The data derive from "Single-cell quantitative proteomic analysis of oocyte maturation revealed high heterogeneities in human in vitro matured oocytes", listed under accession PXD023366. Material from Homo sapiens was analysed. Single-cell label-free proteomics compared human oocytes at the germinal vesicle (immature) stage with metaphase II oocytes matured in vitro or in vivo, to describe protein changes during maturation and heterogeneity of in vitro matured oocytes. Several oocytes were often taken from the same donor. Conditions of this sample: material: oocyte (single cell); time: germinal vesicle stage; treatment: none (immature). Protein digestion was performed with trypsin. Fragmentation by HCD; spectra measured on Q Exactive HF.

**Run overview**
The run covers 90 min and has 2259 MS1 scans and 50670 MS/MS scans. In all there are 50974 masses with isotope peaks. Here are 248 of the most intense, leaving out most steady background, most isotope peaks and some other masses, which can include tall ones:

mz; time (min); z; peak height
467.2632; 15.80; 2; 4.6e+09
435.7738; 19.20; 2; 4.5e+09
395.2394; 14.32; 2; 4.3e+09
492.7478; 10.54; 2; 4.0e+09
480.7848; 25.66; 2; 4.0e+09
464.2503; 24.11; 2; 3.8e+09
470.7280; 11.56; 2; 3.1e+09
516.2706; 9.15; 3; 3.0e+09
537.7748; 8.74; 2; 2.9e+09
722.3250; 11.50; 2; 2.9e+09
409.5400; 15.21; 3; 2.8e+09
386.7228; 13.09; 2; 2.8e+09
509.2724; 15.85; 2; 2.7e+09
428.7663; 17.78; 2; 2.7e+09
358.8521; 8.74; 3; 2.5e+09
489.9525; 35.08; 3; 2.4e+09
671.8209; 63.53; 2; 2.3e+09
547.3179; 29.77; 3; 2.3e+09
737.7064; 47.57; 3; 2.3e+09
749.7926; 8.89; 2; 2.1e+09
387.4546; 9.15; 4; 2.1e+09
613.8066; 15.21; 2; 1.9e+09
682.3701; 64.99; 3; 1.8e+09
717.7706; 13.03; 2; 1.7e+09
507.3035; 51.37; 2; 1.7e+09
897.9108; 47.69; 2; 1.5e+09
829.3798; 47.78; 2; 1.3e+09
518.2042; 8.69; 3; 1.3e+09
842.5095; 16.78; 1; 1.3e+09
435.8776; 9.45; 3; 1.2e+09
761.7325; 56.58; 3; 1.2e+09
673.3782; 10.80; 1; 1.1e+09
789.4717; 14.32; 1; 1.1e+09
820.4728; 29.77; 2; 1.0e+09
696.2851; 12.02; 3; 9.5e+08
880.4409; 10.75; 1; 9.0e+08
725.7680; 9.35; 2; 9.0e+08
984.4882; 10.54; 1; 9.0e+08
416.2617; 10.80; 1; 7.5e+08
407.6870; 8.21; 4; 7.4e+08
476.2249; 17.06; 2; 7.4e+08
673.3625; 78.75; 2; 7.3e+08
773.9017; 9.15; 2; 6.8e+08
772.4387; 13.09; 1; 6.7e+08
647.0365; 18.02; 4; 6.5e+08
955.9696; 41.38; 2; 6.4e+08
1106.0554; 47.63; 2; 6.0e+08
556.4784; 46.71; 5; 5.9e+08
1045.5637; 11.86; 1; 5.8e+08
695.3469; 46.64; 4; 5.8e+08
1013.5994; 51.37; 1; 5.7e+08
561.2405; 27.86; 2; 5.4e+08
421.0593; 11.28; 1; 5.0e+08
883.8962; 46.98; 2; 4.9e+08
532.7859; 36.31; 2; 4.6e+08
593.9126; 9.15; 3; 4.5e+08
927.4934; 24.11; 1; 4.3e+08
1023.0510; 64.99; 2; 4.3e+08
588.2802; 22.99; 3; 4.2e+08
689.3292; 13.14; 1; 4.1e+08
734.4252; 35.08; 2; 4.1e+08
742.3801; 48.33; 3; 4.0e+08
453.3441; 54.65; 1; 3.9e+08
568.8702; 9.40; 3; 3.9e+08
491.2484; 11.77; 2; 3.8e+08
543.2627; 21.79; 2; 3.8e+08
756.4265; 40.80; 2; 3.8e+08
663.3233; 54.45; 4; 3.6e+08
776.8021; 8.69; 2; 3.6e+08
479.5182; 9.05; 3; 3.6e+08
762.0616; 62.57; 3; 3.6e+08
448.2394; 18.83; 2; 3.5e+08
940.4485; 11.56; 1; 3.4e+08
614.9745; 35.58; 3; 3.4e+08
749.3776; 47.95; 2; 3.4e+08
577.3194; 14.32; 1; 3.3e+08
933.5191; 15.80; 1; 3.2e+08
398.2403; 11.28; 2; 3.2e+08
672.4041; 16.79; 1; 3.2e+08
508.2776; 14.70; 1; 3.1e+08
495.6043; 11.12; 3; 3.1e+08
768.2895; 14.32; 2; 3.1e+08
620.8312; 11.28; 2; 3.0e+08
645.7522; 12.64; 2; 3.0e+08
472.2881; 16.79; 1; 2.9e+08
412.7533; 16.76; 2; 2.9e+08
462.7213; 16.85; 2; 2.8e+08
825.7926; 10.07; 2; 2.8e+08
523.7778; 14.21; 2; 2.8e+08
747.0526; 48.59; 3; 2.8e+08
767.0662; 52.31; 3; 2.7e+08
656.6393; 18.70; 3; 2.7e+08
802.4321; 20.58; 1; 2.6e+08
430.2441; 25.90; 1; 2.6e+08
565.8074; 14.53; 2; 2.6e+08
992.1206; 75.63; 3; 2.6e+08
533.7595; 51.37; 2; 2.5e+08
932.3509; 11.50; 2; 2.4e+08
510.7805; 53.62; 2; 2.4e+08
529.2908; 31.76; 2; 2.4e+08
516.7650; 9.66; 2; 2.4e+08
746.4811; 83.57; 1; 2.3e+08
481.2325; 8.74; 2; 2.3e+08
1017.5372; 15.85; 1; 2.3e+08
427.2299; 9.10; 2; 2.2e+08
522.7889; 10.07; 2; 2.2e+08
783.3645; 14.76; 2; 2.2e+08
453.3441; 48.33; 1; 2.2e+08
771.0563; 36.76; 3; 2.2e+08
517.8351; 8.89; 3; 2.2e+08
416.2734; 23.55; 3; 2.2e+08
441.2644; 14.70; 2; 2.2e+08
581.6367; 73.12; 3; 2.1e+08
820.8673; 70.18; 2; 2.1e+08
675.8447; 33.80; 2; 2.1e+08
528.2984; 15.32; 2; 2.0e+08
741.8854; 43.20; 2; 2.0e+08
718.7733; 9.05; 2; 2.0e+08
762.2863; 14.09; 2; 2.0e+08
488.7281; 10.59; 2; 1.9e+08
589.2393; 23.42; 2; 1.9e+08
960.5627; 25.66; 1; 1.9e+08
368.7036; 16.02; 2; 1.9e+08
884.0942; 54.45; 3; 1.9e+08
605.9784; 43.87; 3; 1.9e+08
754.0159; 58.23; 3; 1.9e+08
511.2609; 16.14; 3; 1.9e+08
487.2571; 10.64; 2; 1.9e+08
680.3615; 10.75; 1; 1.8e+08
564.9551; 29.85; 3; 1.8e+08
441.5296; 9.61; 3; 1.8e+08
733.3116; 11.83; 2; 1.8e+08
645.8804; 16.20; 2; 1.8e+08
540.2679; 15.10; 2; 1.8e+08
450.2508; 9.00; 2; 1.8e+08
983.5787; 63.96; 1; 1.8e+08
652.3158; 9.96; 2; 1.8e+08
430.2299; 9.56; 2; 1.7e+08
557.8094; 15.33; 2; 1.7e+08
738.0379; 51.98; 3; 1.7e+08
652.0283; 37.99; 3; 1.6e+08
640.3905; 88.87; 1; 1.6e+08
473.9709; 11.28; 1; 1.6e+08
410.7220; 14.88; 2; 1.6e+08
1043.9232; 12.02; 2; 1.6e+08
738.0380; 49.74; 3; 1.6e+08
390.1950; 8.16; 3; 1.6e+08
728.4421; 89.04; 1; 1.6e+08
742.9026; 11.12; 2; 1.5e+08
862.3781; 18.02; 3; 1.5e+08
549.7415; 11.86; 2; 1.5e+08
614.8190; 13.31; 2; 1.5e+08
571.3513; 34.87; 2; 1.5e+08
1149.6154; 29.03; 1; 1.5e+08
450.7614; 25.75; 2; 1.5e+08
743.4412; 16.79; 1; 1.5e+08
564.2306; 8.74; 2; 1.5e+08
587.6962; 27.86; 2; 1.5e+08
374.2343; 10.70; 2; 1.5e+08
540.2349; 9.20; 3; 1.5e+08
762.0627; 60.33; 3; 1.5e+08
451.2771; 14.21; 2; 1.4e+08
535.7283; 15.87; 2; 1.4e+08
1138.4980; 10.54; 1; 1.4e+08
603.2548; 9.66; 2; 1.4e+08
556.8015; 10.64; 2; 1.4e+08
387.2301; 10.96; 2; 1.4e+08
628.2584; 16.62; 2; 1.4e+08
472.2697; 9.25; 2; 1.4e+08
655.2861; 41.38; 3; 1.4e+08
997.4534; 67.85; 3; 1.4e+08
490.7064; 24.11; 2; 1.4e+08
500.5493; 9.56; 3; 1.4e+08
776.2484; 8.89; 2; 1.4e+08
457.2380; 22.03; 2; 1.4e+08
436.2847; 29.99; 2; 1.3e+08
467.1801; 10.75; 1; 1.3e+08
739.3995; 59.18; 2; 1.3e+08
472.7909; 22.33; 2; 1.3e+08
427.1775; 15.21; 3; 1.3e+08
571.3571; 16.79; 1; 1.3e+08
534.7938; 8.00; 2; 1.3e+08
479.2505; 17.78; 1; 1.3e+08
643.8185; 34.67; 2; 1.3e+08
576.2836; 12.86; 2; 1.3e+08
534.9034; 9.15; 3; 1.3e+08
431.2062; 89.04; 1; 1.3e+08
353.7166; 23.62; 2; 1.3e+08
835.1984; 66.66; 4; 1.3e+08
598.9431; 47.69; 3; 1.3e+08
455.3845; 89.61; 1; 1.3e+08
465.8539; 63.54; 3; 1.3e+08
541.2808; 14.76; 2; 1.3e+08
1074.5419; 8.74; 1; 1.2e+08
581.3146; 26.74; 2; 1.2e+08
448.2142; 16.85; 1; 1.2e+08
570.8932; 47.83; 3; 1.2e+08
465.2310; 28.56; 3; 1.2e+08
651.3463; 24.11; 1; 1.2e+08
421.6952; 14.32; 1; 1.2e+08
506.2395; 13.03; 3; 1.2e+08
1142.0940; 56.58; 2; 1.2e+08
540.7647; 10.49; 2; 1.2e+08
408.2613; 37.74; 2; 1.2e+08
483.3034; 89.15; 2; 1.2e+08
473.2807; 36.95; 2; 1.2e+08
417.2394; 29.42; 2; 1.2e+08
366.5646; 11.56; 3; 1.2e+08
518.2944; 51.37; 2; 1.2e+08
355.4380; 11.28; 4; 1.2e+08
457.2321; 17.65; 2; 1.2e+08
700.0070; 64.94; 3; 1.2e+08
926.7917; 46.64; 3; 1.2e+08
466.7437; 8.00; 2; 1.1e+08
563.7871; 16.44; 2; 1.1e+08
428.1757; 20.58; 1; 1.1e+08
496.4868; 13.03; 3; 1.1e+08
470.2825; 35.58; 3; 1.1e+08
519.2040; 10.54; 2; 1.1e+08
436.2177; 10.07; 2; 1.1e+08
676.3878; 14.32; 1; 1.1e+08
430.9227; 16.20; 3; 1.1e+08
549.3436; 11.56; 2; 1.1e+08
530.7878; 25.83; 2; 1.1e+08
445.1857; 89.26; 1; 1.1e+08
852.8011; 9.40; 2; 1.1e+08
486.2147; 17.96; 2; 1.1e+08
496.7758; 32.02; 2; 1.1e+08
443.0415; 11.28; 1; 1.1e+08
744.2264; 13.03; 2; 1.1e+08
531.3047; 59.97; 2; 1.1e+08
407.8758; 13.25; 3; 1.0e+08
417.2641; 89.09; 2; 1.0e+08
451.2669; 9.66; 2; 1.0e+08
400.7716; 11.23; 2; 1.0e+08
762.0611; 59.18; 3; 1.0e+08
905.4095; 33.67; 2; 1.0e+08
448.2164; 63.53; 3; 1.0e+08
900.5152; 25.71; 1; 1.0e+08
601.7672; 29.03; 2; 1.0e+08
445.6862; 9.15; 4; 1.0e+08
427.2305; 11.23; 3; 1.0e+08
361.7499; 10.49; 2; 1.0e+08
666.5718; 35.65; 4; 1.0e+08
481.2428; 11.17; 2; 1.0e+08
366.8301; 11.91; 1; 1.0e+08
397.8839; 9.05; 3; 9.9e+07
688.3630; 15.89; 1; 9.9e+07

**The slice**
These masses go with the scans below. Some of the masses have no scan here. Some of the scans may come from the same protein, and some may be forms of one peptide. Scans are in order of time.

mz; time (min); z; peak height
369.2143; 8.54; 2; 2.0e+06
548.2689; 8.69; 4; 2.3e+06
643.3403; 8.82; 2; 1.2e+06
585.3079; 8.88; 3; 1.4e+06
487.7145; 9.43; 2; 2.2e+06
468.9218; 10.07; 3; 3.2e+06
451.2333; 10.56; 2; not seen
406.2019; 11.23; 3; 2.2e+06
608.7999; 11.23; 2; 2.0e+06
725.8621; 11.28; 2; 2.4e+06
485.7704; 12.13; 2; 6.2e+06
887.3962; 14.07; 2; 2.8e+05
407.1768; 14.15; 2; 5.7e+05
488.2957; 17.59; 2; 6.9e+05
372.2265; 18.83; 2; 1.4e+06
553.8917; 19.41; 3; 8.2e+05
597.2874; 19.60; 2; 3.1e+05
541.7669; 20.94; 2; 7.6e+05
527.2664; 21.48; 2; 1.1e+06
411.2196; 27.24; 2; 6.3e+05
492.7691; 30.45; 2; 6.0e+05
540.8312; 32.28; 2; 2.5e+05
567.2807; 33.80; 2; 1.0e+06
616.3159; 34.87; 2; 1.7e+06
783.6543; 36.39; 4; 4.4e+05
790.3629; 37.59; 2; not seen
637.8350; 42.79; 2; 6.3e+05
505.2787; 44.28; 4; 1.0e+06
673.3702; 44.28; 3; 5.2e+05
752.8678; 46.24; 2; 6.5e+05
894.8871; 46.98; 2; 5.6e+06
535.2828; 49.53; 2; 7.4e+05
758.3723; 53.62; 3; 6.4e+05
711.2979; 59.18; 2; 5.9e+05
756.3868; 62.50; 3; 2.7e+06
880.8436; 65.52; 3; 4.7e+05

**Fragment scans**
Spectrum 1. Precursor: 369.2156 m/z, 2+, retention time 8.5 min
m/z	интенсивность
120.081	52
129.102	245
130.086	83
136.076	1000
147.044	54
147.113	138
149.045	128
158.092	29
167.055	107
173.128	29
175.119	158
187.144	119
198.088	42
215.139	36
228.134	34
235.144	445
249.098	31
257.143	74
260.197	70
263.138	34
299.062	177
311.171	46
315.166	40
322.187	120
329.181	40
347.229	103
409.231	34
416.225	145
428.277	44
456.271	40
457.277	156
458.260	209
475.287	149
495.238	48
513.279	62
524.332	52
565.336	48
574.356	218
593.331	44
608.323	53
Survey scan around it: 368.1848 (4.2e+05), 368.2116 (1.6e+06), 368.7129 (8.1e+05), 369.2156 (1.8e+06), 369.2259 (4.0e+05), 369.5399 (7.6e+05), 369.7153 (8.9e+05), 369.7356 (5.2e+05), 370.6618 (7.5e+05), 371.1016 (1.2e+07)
Matches: {"KLSSSSK picked at isotope +1": "70%"}
Ions assigned: y1-H2O (129.102) | y1-NH3 (130.086) | y1 (147.113) | y5 (495.238) | y6 (608.323)

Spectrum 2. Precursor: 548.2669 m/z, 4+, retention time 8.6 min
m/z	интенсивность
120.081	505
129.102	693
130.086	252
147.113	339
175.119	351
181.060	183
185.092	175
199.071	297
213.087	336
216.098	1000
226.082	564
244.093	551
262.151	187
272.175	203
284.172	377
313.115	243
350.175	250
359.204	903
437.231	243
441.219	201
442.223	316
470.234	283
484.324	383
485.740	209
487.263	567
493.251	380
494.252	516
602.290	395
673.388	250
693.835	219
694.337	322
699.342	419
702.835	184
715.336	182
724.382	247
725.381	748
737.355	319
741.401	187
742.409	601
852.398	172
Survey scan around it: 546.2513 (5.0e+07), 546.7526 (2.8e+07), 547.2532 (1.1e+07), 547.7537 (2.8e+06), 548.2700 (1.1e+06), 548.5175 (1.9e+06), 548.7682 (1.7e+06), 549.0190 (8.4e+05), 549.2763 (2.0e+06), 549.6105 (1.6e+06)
Matches: {"WLHSHSGRPSATSSPDQPSR": "90%"}
Ions assigned: y1 (175.119) | y2 (262.151) | a2 (272.175) | y6++ (350.175) | y3 (359.204) | b3 (437.231) | y4-NH3 (470.234) | y4 (487.263) | y5 (602.290) | b13-H2O++ (693.835) | b13-H2O++ isotope (694.337) | y6 (699.342) | b14-H2O++ (737.355) | b16++ (852.398)

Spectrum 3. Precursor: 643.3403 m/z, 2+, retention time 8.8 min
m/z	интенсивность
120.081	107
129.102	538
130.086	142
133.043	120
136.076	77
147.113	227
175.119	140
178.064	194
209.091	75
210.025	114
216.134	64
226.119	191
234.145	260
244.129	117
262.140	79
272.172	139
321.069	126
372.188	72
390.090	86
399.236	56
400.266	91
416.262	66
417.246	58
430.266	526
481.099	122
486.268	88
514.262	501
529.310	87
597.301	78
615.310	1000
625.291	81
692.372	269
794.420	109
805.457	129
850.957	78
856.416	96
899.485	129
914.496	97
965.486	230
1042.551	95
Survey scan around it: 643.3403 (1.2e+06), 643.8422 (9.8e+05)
Matches: {"DKQEQNIPVSK": "99%"}
Ions assigned: y1-H2O (129.102) | y1-NH3 (130.086) | y1 (147.113) | a2 (216.134) | b2-H2O (226.119) | y2 (234.145) | b2 (244.129) | b3 (372.188) | y4 (430.266) | internal-KQEQ (514.262) | b7 (856.416) | y8 (914.496) | y9 (1042.551)

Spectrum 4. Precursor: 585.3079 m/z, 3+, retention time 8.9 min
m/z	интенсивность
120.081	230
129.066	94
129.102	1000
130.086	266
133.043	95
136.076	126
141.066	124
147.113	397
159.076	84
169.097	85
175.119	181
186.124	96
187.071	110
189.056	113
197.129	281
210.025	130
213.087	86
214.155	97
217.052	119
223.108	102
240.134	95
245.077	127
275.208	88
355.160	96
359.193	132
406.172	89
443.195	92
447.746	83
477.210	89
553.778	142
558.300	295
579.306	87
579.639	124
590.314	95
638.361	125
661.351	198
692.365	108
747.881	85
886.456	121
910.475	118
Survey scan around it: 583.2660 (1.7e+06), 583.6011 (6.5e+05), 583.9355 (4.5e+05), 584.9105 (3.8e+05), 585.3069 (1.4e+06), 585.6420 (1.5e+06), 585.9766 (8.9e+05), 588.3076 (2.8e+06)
Matches: {"QIESGHQQEVETLKK": "60%"}
Ions assigned: y1-H2O (129.102) | y1-NH3 (130.086) | y1 (147.113) | a2 (214.155) | y2 (275.208) | precursor-H2O+++ (579.306) | precursor-NH3+++ (579.639) | y12++ (692.365) | y13-H2O++ (747.881)

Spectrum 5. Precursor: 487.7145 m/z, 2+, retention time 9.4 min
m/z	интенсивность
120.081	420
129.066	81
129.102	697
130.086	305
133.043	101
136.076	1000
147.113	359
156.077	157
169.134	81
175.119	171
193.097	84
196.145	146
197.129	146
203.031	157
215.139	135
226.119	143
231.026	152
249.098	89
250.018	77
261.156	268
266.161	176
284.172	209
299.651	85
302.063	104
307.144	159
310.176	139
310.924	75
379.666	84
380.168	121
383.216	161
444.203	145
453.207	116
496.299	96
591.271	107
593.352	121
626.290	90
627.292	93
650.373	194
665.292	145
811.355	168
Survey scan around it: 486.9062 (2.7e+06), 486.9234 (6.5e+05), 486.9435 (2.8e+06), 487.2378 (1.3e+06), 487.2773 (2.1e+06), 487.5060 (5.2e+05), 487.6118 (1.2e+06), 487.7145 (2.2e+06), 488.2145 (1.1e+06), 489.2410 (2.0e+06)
Matches: {"YGYFHC[+57.0215]K": "99%"}
Ions assigned: imm. F (120.081) | y1-H2O (129.102) | y1-NH3 (130.086) | imm. C(cam) (133.043) | imm. Y (136.076) | y1 (147.113) | a2 (193.097) | y2 (307.144) | y3 (444.203) | y4 (591.271) | y6 (811.355)
Looks chimeric with: ELNKPVQGPLAHR [z=3] - y1 (175.119) | y3 (383.216) | y4 (496.299) | y5 (593.352) | y6 (650.373)

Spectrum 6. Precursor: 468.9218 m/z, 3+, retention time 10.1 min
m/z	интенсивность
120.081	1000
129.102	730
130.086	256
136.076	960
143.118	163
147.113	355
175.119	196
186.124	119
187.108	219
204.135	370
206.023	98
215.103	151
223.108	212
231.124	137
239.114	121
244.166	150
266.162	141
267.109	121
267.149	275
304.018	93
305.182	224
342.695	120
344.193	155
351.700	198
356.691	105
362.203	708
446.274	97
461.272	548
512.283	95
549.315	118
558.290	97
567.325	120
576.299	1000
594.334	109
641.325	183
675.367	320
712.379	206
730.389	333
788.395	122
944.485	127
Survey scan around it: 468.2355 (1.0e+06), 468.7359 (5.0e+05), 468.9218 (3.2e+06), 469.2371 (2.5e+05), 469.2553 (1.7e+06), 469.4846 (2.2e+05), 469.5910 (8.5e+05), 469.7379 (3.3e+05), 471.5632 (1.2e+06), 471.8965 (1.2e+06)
Matches: {"KHTLSYVDVGTGK": "99%"}
Ions assigned: y1-H2O (129.102) | y1-NH3 (130.086) | imm. Y (136.076) | y1 (147.113) | y2-H2O (186.124) | y2-NH3 (187.108) | y2 (204.135) | internal-VD (215.103) | internal-HT (239.114) | b2 (266.162) | y3 (305.182) | y4-H2O (344.193) | b6-H2O++ (356.691) | y4 (362.203) | y5 (461.272) | b5-H2O (549.315) | y6-H2O (558.290) | b5 (567.325) | y6 (576.299) | y7 (675.367) | b6-H2O (712.379) | b6 (730.389) | b8 (944.485)

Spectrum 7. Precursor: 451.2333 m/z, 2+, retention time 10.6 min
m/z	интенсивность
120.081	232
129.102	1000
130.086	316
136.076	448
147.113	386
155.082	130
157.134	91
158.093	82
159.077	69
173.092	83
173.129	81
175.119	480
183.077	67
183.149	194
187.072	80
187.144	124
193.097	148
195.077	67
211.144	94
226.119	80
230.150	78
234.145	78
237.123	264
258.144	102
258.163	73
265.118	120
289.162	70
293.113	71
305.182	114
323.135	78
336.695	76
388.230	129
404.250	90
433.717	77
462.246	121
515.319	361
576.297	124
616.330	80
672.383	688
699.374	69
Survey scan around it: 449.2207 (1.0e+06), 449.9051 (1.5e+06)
Matches: {"EAADPLASK": "90%"}
Ions assigned: y1-H2O (129.102) | y1-NH3 (130.086) | y1 (147.113) | a2 (173.092) | b2-H2O (183.077) | y2 (234.145) | y5++ (258.163) | y3 (305.182) | y5 (515.319)

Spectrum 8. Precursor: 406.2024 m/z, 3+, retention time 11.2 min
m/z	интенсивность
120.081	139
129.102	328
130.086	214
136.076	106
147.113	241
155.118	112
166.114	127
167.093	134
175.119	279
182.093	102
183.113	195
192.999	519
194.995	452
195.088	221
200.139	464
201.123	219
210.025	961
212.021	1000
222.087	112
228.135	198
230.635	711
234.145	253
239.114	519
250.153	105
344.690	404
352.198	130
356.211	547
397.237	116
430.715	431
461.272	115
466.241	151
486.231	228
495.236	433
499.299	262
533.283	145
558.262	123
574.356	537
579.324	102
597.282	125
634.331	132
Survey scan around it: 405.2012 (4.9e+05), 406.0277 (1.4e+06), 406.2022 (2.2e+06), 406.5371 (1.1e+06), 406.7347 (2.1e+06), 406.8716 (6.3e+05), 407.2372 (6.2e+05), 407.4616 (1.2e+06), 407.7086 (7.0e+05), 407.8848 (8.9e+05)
Matches: {"NLEGDLDERR": "99%"}
Ions assigned: y2++ (166.114) | y1 (175.119) | a2 (200.139) | b2 (228.135) | y3++ (230.635) | y5++ (344.690) | y7++ (430.715) | y8-H2O++ (486.231) | y8++ (495.236) | y4-NH3 (558.262)

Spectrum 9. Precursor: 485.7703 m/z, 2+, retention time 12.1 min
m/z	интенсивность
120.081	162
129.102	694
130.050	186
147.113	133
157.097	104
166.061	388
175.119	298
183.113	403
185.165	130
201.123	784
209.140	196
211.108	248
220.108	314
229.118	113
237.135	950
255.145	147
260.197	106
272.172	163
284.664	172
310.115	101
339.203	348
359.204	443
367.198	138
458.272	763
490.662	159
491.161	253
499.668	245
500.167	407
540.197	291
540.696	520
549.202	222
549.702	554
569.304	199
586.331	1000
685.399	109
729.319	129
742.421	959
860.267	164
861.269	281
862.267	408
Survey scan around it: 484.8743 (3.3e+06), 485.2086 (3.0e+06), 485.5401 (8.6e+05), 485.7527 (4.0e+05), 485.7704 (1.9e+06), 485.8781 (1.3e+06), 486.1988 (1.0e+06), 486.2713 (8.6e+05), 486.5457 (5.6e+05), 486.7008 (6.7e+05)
Matches: {"EVGVQVSPR": "99%"}
Ions assigned: internal-VG-CO (129.102) | internal-VG (157.097) | y1 (175.119) | a2 (201.123) | b2-H2O (211.108) | b2 (229.118) | y2-NH3 (255.145) | y2 (272.172) | y5-H2O++ (284.664) | y3 (359.204) | b4-H2O (367.198) | y4 (458.272) | y5-NH3 (569.304) | y5 (586.331) | y6 (685.399) | y7 (742.421)

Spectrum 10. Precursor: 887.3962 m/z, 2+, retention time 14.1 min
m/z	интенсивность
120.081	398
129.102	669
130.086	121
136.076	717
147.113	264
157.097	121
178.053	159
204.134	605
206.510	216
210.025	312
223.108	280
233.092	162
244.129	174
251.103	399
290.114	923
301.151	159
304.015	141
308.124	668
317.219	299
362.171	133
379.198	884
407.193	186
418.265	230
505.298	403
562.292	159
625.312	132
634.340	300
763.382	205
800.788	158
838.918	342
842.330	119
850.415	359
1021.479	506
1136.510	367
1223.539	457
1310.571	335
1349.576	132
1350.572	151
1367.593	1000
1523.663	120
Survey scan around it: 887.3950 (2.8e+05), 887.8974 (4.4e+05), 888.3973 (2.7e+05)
Matches: {"YSGVGSSDGNSEESTLGK": "99%"}
Ions assigned: y1-H2O (129.102) | y1-NH3 (130.086) | imm. Y (136.076) | y1 (147.113) | internal-GV (157.097) | y2 (204.134) | a2 (223.108) | b2-H2O (233.092) | internal-SGV (244.129) | b2 (251.103) | b3-H2O (290.114) | internal-SGVG (301.151) | b3 (308.124) | y3 (317.219) | a4 (379.198) | b4 (407.193) | y4 (418.265) | y5 (505.298) | y6 (634.340) | y7 (763.382) | y8 (850.415) | y10 (1021.479) | y11 (1136.510) | y12 (1223.539) | y13 (1310.571) | y14-H2O (1349.576) | y14-NH3 (1350.572) | y14 (1367.593)

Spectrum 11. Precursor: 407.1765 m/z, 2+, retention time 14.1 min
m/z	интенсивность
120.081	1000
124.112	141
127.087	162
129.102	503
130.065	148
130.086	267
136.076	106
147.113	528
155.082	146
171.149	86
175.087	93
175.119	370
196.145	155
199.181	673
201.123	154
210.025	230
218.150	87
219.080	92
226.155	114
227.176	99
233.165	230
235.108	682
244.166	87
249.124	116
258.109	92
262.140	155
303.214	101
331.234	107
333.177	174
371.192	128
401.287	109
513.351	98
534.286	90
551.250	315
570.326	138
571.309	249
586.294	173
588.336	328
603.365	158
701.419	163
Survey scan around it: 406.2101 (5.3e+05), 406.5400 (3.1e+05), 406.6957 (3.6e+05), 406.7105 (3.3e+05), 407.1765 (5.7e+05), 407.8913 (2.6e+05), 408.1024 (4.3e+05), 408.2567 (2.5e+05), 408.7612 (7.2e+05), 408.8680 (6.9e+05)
Matches: {"DFSMADK": "98%"}
Ions assigned: imm. F (120.081) | y1-H2O (129.102) | y1-NH3 (130.086) | y1 (147.113) | a2 (235.108) | y2 (262.140) | y3 (333.177) | y5 (551.250)

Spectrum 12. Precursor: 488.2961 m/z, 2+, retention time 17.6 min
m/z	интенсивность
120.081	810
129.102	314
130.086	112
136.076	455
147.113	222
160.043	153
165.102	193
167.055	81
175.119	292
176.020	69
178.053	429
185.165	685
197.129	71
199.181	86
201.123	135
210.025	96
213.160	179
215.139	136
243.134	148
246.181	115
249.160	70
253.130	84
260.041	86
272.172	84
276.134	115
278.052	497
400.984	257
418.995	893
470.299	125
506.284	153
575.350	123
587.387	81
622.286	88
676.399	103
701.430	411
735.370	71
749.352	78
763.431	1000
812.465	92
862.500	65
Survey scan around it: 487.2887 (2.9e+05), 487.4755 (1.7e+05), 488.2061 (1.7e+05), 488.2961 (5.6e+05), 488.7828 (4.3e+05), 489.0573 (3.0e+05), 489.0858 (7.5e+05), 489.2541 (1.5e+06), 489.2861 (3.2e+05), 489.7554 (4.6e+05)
Matches: {"LVSTSVTIR": "99%"}
Ions assigned: y1 (175.119) | a2 (185.165) | b2 (213.160) | y5 (575.350) | y6 (676.399) | y7 (763.431) | y8 (862.500)

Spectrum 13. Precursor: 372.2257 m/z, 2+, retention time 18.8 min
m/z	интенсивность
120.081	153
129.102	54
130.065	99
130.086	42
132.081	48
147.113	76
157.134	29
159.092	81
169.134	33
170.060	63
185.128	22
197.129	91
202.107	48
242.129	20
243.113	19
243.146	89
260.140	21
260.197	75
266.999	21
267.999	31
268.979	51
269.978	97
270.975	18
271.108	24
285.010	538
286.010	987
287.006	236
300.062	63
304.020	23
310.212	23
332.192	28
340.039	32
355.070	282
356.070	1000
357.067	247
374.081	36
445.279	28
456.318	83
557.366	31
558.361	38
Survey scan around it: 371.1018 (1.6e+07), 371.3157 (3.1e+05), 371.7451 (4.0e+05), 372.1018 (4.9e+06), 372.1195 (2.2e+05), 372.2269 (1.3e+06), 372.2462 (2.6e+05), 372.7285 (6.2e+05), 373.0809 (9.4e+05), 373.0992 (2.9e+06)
Matches: {"NAILGQK": "50%", "NAANLIK": "40%"}
The evidence is split between these peptides.
Ions assigned for the leading candidate: y1-H2O (129.102) | y1-NH3 (130.086) | y1 (147.113) | y3 (332.192) | y4 (445.279) | y5 (558.361)

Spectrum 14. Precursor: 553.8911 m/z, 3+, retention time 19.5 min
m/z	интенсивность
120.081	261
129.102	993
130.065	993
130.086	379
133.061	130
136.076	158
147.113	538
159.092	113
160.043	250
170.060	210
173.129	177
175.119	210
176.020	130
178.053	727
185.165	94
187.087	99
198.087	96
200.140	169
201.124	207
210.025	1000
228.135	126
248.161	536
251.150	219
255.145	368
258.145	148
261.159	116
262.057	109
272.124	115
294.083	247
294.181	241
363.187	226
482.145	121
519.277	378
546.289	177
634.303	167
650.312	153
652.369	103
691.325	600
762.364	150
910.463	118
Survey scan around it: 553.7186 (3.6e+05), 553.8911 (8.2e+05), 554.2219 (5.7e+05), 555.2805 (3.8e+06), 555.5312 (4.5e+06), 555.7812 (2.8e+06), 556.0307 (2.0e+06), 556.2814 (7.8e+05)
Matches: {"LSVEESEAAGDGVDTK, carrying an iron(III) ion in place of three protons (+52.911 Da) at an undetermined site": "90%"}
Ions assigned: y1-H2O (129.102) | y1-NH3 (130.086) | y1 (147.113) | a2 (173.129) | b2 (201.124) | y2 (248.161) | internal-EAA (272.124) | y3 (363.187) | b4 (482.145) | y5 (519.277) | y6 (634.303) | y7 (691.325) | y8 (762.364)

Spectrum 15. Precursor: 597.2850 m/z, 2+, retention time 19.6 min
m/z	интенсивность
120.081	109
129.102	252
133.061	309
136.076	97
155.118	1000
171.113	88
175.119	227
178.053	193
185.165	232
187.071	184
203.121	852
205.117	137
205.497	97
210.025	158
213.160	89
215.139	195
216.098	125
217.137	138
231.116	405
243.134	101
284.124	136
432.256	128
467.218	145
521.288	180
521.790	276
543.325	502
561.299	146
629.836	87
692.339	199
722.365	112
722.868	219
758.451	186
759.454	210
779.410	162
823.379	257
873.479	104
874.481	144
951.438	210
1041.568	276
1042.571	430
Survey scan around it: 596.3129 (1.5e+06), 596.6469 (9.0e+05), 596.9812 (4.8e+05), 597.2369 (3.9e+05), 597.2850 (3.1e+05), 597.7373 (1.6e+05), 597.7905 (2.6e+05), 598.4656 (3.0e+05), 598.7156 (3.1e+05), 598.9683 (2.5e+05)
Matches: {"LEQMMEASVR": "99%"}
Ions assigned: y1 (175.119) | a2 (215.139) | b2 (243.134) | y4 (432.256) | y8-H2O++ (467.218) | y5 (561.299) | y6 (692.339) | y7 (823.379) | y8 (951.438)
Looks chimeric with: VMLGETNPADSKPGTIR [z=3] - b2 (231.116) | y5 (543.325) | y7 (758.451) | y8 (873.479) | y10 (1041.568)

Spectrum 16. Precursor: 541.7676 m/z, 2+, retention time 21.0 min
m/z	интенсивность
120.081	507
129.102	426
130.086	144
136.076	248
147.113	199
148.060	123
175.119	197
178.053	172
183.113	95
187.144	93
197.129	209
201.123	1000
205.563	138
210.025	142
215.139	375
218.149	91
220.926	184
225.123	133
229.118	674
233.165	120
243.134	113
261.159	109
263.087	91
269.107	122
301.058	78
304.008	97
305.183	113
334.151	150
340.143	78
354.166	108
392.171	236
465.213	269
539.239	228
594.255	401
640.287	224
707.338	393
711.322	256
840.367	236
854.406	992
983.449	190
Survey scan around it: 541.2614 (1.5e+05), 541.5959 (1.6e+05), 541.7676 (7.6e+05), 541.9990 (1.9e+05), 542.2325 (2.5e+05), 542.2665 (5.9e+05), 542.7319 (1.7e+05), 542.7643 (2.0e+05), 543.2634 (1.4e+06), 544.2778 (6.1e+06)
Matches: {"VEFLEC[+57.0215]SAK": "90%"}
Ions assigned: imm. F (120.081) | y1-H2O (129.102) | y1-NH3 (130.086) | y1 (147.113) | a2 (201.123) | y2 (218.149) | b2 (229.118) | internal-FL-CO (233.165) | internal-FL (261.159) | y3 (305.183) | y4 (465.213) | y5 (594.255) | y6 (707.338) | y7 (854.406) | y8 (983.449)
Looks chimeric with: ELEATFGC[+57.0215]R [z=2] - y1 (175.119) | b2 (243.134) | y3 (392.171) | y4 (539.239) | y5 (640.287) | y6 (711.322) | y7 (840.367)

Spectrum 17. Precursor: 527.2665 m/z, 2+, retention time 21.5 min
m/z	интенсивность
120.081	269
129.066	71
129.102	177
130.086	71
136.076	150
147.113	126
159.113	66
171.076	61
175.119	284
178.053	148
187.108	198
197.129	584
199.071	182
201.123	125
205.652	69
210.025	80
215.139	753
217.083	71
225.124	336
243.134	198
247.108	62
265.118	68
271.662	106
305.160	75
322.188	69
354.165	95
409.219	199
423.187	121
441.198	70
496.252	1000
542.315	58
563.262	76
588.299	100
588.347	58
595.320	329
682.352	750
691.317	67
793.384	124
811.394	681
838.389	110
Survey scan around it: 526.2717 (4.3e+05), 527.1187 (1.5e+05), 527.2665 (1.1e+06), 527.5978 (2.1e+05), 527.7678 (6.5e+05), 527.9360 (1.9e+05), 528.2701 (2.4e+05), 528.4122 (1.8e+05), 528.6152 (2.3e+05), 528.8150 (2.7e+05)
Matches: {"ELESVSSFR": "99%"}
Ions assigned: imm. F (120.081) | internal-SV-CO (159.113) | y1 (175.119) | internal-SV (187.108) | internal-ES-H2O (199.071) | a2 (215.139) | internal-ES (217.083) | b2-H2O (225.124) | b2 (243.134) | y2-NH3 (305.160) | y2 (322.188) | b3-H2O (354.165) | y3 (409.219) | b4-H2O (441.198) | y4 (496.252) | y5 (595.320) | y6 (682.352) | y7-H2O (793.384) | y7 (811.394)

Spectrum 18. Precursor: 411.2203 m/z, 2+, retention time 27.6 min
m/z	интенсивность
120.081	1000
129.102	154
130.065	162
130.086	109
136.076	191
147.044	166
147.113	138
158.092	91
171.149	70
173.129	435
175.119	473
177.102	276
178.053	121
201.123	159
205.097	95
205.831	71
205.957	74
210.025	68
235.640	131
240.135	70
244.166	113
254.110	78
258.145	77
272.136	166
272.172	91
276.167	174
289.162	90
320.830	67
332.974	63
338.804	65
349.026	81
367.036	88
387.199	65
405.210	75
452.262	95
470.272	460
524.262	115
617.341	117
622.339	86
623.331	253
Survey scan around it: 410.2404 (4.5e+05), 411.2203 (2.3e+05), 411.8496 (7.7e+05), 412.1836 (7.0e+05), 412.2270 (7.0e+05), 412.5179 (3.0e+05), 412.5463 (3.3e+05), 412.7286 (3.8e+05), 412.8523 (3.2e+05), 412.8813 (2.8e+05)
Matches: {"GFFPTPR": "45%"}
Ions assigned: imm. F (120.081) | y1-NH3 (158.092) | y1 (175.119) | a2 (177.102) | b2 (205.097) | y4++ (235.640) | y2 (272.172) | y4-H2O (452.262) | y4 (470.272) | y5 (617.341)

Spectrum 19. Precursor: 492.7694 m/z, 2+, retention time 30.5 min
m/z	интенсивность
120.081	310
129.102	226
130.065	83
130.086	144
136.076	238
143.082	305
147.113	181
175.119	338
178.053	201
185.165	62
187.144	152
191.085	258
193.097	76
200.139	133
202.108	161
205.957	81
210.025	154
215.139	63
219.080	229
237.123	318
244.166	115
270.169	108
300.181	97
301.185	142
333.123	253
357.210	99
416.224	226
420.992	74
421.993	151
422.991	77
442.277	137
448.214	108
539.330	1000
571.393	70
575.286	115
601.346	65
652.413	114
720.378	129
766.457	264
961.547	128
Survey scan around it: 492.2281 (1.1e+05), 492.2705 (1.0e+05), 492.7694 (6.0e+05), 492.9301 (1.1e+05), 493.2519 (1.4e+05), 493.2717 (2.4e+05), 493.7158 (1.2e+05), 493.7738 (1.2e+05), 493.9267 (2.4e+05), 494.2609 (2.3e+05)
Matches: {"SMNLPPLGR": "99%"}
Ions assigned: y1 (175.119) | a2 (191.085) | b2 (219.080) | y5++ (270.169) | b3 (333.123) | y4 (442.277) | y5 (539.330) | y6 (652.413) | y7 (766.457)

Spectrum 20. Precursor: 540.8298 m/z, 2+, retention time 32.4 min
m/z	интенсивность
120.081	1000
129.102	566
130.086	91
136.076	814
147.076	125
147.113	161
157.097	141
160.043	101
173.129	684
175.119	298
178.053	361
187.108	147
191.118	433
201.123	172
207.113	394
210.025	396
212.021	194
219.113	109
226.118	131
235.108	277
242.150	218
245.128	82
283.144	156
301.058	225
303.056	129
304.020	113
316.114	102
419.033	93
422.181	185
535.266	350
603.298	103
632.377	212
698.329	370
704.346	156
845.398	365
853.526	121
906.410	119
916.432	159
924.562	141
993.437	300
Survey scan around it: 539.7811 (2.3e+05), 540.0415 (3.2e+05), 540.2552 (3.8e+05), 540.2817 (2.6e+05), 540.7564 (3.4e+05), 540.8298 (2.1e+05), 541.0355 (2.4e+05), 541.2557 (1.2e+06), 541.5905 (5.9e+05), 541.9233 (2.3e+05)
Matches: no confident match

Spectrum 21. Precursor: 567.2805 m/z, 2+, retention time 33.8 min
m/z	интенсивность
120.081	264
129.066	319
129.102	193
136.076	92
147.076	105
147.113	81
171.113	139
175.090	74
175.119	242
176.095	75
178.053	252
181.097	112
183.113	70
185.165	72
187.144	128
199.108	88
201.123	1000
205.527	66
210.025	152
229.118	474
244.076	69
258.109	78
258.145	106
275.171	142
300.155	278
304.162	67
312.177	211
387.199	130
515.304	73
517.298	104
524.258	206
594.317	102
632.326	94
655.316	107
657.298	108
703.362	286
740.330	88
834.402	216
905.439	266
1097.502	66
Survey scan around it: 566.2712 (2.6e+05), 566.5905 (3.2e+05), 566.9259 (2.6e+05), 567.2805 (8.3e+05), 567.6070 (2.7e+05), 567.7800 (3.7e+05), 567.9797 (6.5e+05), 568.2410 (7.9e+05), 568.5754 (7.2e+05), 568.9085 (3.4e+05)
Matches: {"DLAMADLEQK": "99%"}
Ions assigned: y1-H2O (129.102) | y1 (147.113) | a2 (201.123) | b2 (229.118) | internal-EQ (258.109) | y2-NH3 (258.145) | y2 (275.171) | b3 (300.155) | y4 (517.298) | y5 (632.326) | y6 (703.362) | y7 (834.402) | y8 (905.439)

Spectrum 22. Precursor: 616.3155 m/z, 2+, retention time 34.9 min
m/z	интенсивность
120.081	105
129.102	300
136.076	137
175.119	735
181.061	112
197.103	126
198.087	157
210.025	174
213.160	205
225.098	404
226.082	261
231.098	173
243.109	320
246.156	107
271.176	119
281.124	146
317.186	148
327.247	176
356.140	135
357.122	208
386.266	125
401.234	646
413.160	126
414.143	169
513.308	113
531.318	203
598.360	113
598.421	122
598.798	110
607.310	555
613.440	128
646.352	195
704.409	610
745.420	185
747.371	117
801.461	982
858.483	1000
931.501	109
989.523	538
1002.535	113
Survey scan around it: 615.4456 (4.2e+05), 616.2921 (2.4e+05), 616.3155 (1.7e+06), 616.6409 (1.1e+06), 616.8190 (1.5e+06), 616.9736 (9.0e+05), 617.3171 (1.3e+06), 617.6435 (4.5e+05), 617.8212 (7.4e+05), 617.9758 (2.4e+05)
Matches: {"QNMGPPTFLAR": "99%"}
Ions assigned: imm. F (120.081) | y1 (175.119) | b2-H2O (225.098) | b2-NH3 (226.082) | b2 (243.109) | y2 (246.156) | b3-H2O (356.140) | b3-NH3 (357.122) | y7++ (401.234) | b4-H2O (413.160) | b4-NH3 (414.143) | precursor-H2O++ (607.310) | y6 (704.409) | y7 (801.461) | y8 (858.483) | y9 (989.523)

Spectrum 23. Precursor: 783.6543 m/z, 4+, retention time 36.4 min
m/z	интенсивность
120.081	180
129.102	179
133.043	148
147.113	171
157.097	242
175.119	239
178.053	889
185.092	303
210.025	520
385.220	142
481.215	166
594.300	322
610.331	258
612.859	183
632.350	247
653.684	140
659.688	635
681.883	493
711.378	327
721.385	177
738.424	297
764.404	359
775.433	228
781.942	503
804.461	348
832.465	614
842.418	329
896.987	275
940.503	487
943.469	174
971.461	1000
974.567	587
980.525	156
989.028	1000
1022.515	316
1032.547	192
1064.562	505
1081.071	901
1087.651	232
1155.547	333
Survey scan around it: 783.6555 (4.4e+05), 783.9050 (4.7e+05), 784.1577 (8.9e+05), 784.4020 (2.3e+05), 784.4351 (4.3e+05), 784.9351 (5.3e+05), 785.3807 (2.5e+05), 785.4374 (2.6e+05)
Matches: {"DRLPQTMEPSPSETSLVERPQVGSVVHR": "99%"}
Ions assigned: internal-VG-CO (129.102) | internal-VG (157.097) | y1 (175.119) | internal-PS (185.092) | b3 (385.220) | b5 (610.331) | y11++ (632.350) | y18+++ (659.688) | y12++ (681.883) | b6 (711.378) | y13++ (738.424) | y14++ (781.942) | y15++ (832.465) | b7 (842.418) | y16++ (896.987) | y17++ (940.503) | a8 (943.469) | b8 (971.461) | y18++ (989.028) | y19++ (1032.547) | y20++ (1081.071) | b10 (1155.547)

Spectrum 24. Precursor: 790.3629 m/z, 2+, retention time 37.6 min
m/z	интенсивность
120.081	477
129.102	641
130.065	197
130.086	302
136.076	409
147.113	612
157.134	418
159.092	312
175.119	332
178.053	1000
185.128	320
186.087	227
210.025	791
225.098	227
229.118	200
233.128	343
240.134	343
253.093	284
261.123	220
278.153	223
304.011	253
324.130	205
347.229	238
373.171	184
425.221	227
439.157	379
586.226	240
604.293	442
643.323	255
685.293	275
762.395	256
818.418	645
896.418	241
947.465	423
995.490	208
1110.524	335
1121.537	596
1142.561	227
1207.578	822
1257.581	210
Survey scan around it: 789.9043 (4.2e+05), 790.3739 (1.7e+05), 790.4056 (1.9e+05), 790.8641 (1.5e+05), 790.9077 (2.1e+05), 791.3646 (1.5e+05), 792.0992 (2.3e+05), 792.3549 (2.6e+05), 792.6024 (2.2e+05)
Matches: {"SDANAPFAQWSTER": "60%"}
Ions assigned: imm. F (120.081) | imm. W (159.092) | y1 (175.119) | b7-H2O (685.293) | y9 (1121.537)

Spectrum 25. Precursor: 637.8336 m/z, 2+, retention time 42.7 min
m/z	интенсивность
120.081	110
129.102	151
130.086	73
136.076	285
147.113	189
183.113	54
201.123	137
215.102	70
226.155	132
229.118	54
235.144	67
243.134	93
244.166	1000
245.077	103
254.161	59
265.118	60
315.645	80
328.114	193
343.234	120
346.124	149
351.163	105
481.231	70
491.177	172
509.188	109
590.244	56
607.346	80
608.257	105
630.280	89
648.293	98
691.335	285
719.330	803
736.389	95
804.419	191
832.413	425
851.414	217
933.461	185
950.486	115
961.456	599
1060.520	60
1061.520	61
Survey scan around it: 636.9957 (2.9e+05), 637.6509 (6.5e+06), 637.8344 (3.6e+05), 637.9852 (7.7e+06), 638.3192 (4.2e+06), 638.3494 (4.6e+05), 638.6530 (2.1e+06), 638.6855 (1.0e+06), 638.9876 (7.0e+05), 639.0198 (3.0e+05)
Matches: {"DIFQLHLTC[+57.0215]K": "60%"}
Ions assigned: imm. F (120.081) | y1-H2O (129.102) | y1-NH3 (130.086) | y1 (147.113) | a2 (201.123) | b2 (229.118) | b6-H2O (736.389)

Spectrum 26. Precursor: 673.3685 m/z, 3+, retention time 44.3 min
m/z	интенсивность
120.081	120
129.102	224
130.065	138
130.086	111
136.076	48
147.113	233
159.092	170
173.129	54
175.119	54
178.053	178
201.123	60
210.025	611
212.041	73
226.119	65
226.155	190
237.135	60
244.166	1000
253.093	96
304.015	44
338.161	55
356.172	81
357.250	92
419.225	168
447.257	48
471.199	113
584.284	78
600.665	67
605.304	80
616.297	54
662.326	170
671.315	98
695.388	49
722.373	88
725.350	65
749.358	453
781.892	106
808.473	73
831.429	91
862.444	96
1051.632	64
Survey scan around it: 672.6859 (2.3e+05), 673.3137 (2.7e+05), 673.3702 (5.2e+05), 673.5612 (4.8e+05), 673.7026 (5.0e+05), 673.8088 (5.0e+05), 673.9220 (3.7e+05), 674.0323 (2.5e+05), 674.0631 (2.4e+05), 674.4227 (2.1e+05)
Matches: {"AFHDISPQAPTHFLVIPK": "99%"}
Ions assigned: imm. F (120.081) | y1-H2O (129.102) | y1-NH3 (130.086) | y1 (147.113) | internal-IS-CO (173.129) | internal-IS (201.123) | internal-PQ (226.119) | y2-H2O (226.155) | y2 (244.166) | internal-HD (253.093) | b3-H2O (338.161) | b3 (356.172) | y3 (357.250) | b4 (471.199) | b5 (584.284) | y16+++ (600.665) | b6 (671.315) | internal-PTHFLV (695.388) | b13++ (725.350) | b14++ (781.892) | b15++ (831.429) | y9 (1051.632)

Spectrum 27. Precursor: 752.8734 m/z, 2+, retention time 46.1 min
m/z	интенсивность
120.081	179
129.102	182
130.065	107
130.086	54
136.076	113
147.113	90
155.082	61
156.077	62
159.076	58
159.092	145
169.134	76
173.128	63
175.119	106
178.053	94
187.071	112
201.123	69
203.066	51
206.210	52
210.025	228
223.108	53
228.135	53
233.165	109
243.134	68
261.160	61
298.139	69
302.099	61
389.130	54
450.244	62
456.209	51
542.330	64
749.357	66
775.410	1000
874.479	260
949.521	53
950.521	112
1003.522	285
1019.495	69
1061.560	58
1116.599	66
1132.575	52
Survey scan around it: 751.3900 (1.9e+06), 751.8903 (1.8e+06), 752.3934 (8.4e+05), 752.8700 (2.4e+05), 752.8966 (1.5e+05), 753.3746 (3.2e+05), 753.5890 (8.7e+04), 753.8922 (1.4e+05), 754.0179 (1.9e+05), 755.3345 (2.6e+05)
Matches: {"GEDSLEVPVEQFR": "99%"}
Ions assigned: imm. F (120.081) | a2 (159.076) | internal-SL-CO (173.128) | y1 (175.119) | b2 (187.071) | internal-SL (201.123) | internal-DS (203.066) | internal-LE (243.134) | b3 (302.099) | b4 (389.130) | y3 (450.244) | y6 (775.410) | y7 (874.479) | y8 (1003.522) | y9 (1116.599)

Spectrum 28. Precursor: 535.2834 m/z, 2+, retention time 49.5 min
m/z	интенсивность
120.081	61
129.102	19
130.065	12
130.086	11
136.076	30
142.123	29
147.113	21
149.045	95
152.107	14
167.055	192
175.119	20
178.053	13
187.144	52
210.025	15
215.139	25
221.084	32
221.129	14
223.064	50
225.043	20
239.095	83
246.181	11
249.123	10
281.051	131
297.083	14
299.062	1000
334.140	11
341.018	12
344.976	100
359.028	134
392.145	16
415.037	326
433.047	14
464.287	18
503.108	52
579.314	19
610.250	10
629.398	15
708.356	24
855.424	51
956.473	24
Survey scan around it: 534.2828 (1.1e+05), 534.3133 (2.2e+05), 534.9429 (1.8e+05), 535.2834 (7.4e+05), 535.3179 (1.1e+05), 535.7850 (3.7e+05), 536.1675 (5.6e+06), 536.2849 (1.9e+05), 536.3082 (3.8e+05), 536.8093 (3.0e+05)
Matches: {"LTFEDFAVK": "90%"}
Ions assigned: imm. F (120.081) | y1-H2O (129.102) | y1-NH3 (130.086) | y1 (147.113) | a2 (187.144) | b2 (215.139) | y2 (246.181) | y4 (464.287) | y5 (579.314) | y6 (708.356) | y7 (855.424) | y8 (956.473)

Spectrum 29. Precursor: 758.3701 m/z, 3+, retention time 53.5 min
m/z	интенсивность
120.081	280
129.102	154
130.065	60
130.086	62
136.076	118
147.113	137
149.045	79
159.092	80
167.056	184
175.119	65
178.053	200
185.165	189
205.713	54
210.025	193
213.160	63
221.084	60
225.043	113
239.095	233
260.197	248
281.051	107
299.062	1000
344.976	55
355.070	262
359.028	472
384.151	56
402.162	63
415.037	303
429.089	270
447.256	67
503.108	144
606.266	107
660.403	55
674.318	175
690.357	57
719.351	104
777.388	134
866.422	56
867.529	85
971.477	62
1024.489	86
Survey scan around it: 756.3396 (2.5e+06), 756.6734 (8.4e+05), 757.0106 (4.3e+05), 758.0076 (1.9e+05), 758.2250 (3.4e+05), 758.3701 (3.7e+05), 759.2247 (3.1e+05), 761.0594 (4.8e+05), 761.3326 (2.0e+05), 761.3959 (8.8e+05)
Matches: {"LVQHTYSC[+57.0215]LFGTFLC[+57.0215]NNAK": "90%"}
Ions assigned: imm. F (120.081) | y1-H2O (129.102) | y1-NH3 (130.086) | imm. Y (136.076) | y1 (147.113) | a2 (185.165) | b2 (213.160) | y5 (606.266) | y6 (719.351) | y7 (866.422) | y9 (1024.489)

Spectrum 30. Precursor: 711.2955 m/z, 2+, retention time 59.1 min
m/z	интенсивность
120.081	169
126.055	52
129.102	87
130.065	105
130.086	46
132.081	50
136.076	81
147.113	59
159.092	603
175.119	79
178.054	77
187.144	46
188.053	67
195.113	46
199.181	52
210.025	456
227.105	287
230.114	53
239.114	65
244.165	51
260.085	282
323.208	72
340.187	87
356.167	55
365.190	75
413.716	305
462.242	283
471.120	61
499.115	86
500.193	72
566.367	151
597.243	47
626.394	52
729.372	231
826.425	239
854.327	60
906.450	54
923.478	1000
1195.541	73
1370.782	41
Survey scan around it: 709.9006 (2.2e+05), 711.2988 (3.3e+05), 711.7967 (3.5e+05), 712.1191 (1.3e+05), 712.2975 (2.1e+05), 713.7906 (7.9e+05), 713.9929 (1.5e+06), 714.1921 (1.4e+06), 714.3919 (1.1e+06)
Matches: unknown

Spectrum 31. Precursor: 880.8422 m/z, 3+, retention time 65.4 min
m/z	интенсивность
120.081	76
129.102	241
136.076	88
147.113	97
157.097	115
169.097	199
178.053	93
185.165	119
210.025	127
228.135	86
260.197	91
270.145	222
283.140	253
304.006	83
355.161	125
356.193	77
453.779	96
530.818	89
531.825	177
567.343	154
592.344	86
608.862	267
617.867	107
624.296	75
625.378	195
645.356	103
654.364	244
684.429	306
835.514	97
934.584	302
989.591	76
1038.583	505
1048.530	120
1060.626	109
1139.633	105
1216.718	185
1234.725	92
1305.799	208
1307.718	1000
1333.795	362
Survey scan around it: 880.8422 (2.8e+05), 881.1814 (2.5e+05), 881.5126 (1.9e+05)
Matches: {"GVAGALRPLVQATVPATPEQPVLDLK": "99%"}
Ions assigned: a2 (129.102) | y1 (147.113) | b2 (157.097) | internal-PA (169.097) | b3 (228.135) | y2 (260.197) | internal-PAT (270.145) | internal-PEQ (355.161) | b5 (356.193) | b11++ (531.825) | b12++ (567.343) | b13-H2O++ (608.862) | b13++ (617.867) | internal-PATPEQ (624.296) | b7 (625.378) | y12-H2O++ (645.356) | y12++ (654.364) | y6 (684.429) | b9 (835.514) | b10 (934.584) | y9 (1038.583) | y10 (1139.633) | b13-H2O (1216.718) | b13 (1234.725) | a14 (1305.799) | y12 (1307.718) | b14 (1333.795)

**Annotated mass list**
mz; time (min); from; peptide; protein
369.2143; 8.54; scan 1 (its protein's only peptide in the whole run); KLSSSSK picked at isotope +1 (uncertain); OBSCN (or a close relative), if the peptide is right (rests on one peptide)
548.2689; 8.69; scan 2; WLHSHSGRPSATSSPDQPSR; MTMR3
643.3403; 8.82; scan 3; DKQEQNIPVSK; OVCH1
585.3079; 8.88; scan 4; QIESGHQQEVETLKK (uncertain); MTMR3, if the peptide is right
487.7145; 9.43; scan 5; YGYFHC[+57.0215]K; ZAR1L
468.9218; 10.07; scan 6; KHTLSYVDVGTGK; SDHA
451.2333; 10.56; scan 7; EAADPLASK; COPB1
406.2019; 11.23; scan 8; NLEGDLDERR; CCNI2
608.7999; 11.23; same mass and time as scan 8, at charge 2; NLEGDLDERR; CCNI2
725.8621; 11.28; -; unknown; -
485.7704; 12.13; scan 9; EVGVQVSPR; ZAR1L
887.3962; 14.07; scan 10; YSGVGSSDGNSEESTLGK; ABHD10
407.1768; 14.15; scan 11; DFSMADK; COPB2
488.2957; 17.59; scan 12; LVSTSVTIR; VPS13C
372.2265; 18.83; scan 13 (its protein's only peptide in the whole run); NAILGQK (only a guess); TRAIP, if the peptide is right (rests on one peptide)
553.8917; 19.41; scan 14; LSVEESEAAGDGVDTK with an iron(III) ion in place of three protons (+52.911 Da) (unlocalised); NASP
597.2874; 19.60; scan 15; LEQMMEASVR; VPS13C
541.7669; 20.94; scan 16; VEFLEC[+57.0215]SAK; SRPRB
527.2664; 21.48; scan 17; ELESVSSFR; MTMR3
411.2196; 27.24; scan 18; GFFPTPR (only a guess); OVCH1, if the peptide is right
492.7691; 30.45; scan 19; SMNLPPLGR; OVCH1
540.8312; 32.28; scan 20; unknown; -
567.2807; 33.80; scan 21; DLAMADLEQK; TRAF2
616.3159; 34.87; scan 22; QNMGPPTFLAR; ZAR1L
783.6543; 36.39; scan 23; DRLPQTMEPSPSETSLVERPQVGSVVHR; MTMR3
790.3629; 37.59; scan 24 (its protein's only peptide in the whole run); SDANAPFAQWSTER (uncertain); PPFIBP2, if the peptide is right (rests on one peptide)
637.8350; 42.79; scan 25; DIFQLHLTC[+57.0215]K (uncertain); MTMR3, if the peptide is right
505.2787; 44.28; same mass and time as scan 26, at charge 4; AFHDISPQAPTHFLVIPK; HINT1
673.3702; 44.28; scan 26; AFHDISPQAPTHFLVIPK; HINT1
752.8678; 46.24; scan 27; GEDSLEVPVEQFR; MTMR3
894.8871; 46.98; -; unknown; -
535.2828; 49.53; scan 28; LTFEDFAVK; OVCH1
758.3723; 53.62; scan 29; LVQHTYSC[+57.0215]LFGTFLC[+57.0215]NNAK; MTMR3
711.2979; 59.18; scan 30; unknown; -
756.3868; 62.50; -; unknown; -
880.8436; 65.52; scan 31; GVAGALRPLVQATVPATPEQPVLDLK; UQCRFS1P1 (or a close relative)

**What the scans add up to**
- Scans 2, 17, 23, 27 and 29: 5 peptides of Phosphatidylinositol-3,5-bisphosphate 3-phosphatase MTMR3 (MTMR3, Q13615). These scans cover residues 205-213, 504-522, 785-797, 874-901 and 993-1012 of its 1198 residues. Scans 4 and 25 may belong here too.
- Scans 3, 19 and 28: 3 peptides of Ovochymase-1 (OVCH1, Q7RTY7). These scans cover residues 113-123, 210-218 and 460-468 of its 1134 residues. Scan 18 may belong here too.
- Scans 5, 9 and 22: 3 peptides of Protein ZAR1-like (ZAR1L, A6NP61). These scans cover residues 36-46, 90-98 and 224-230 of its 321 residues.
- Scans 12 and 15: 2 peptides of Intermembrane lipid transfer protein VPS13C (VPS13C, Q709C8). These scans cover residues 536-544 and 2143-2152 of its 3753 residues.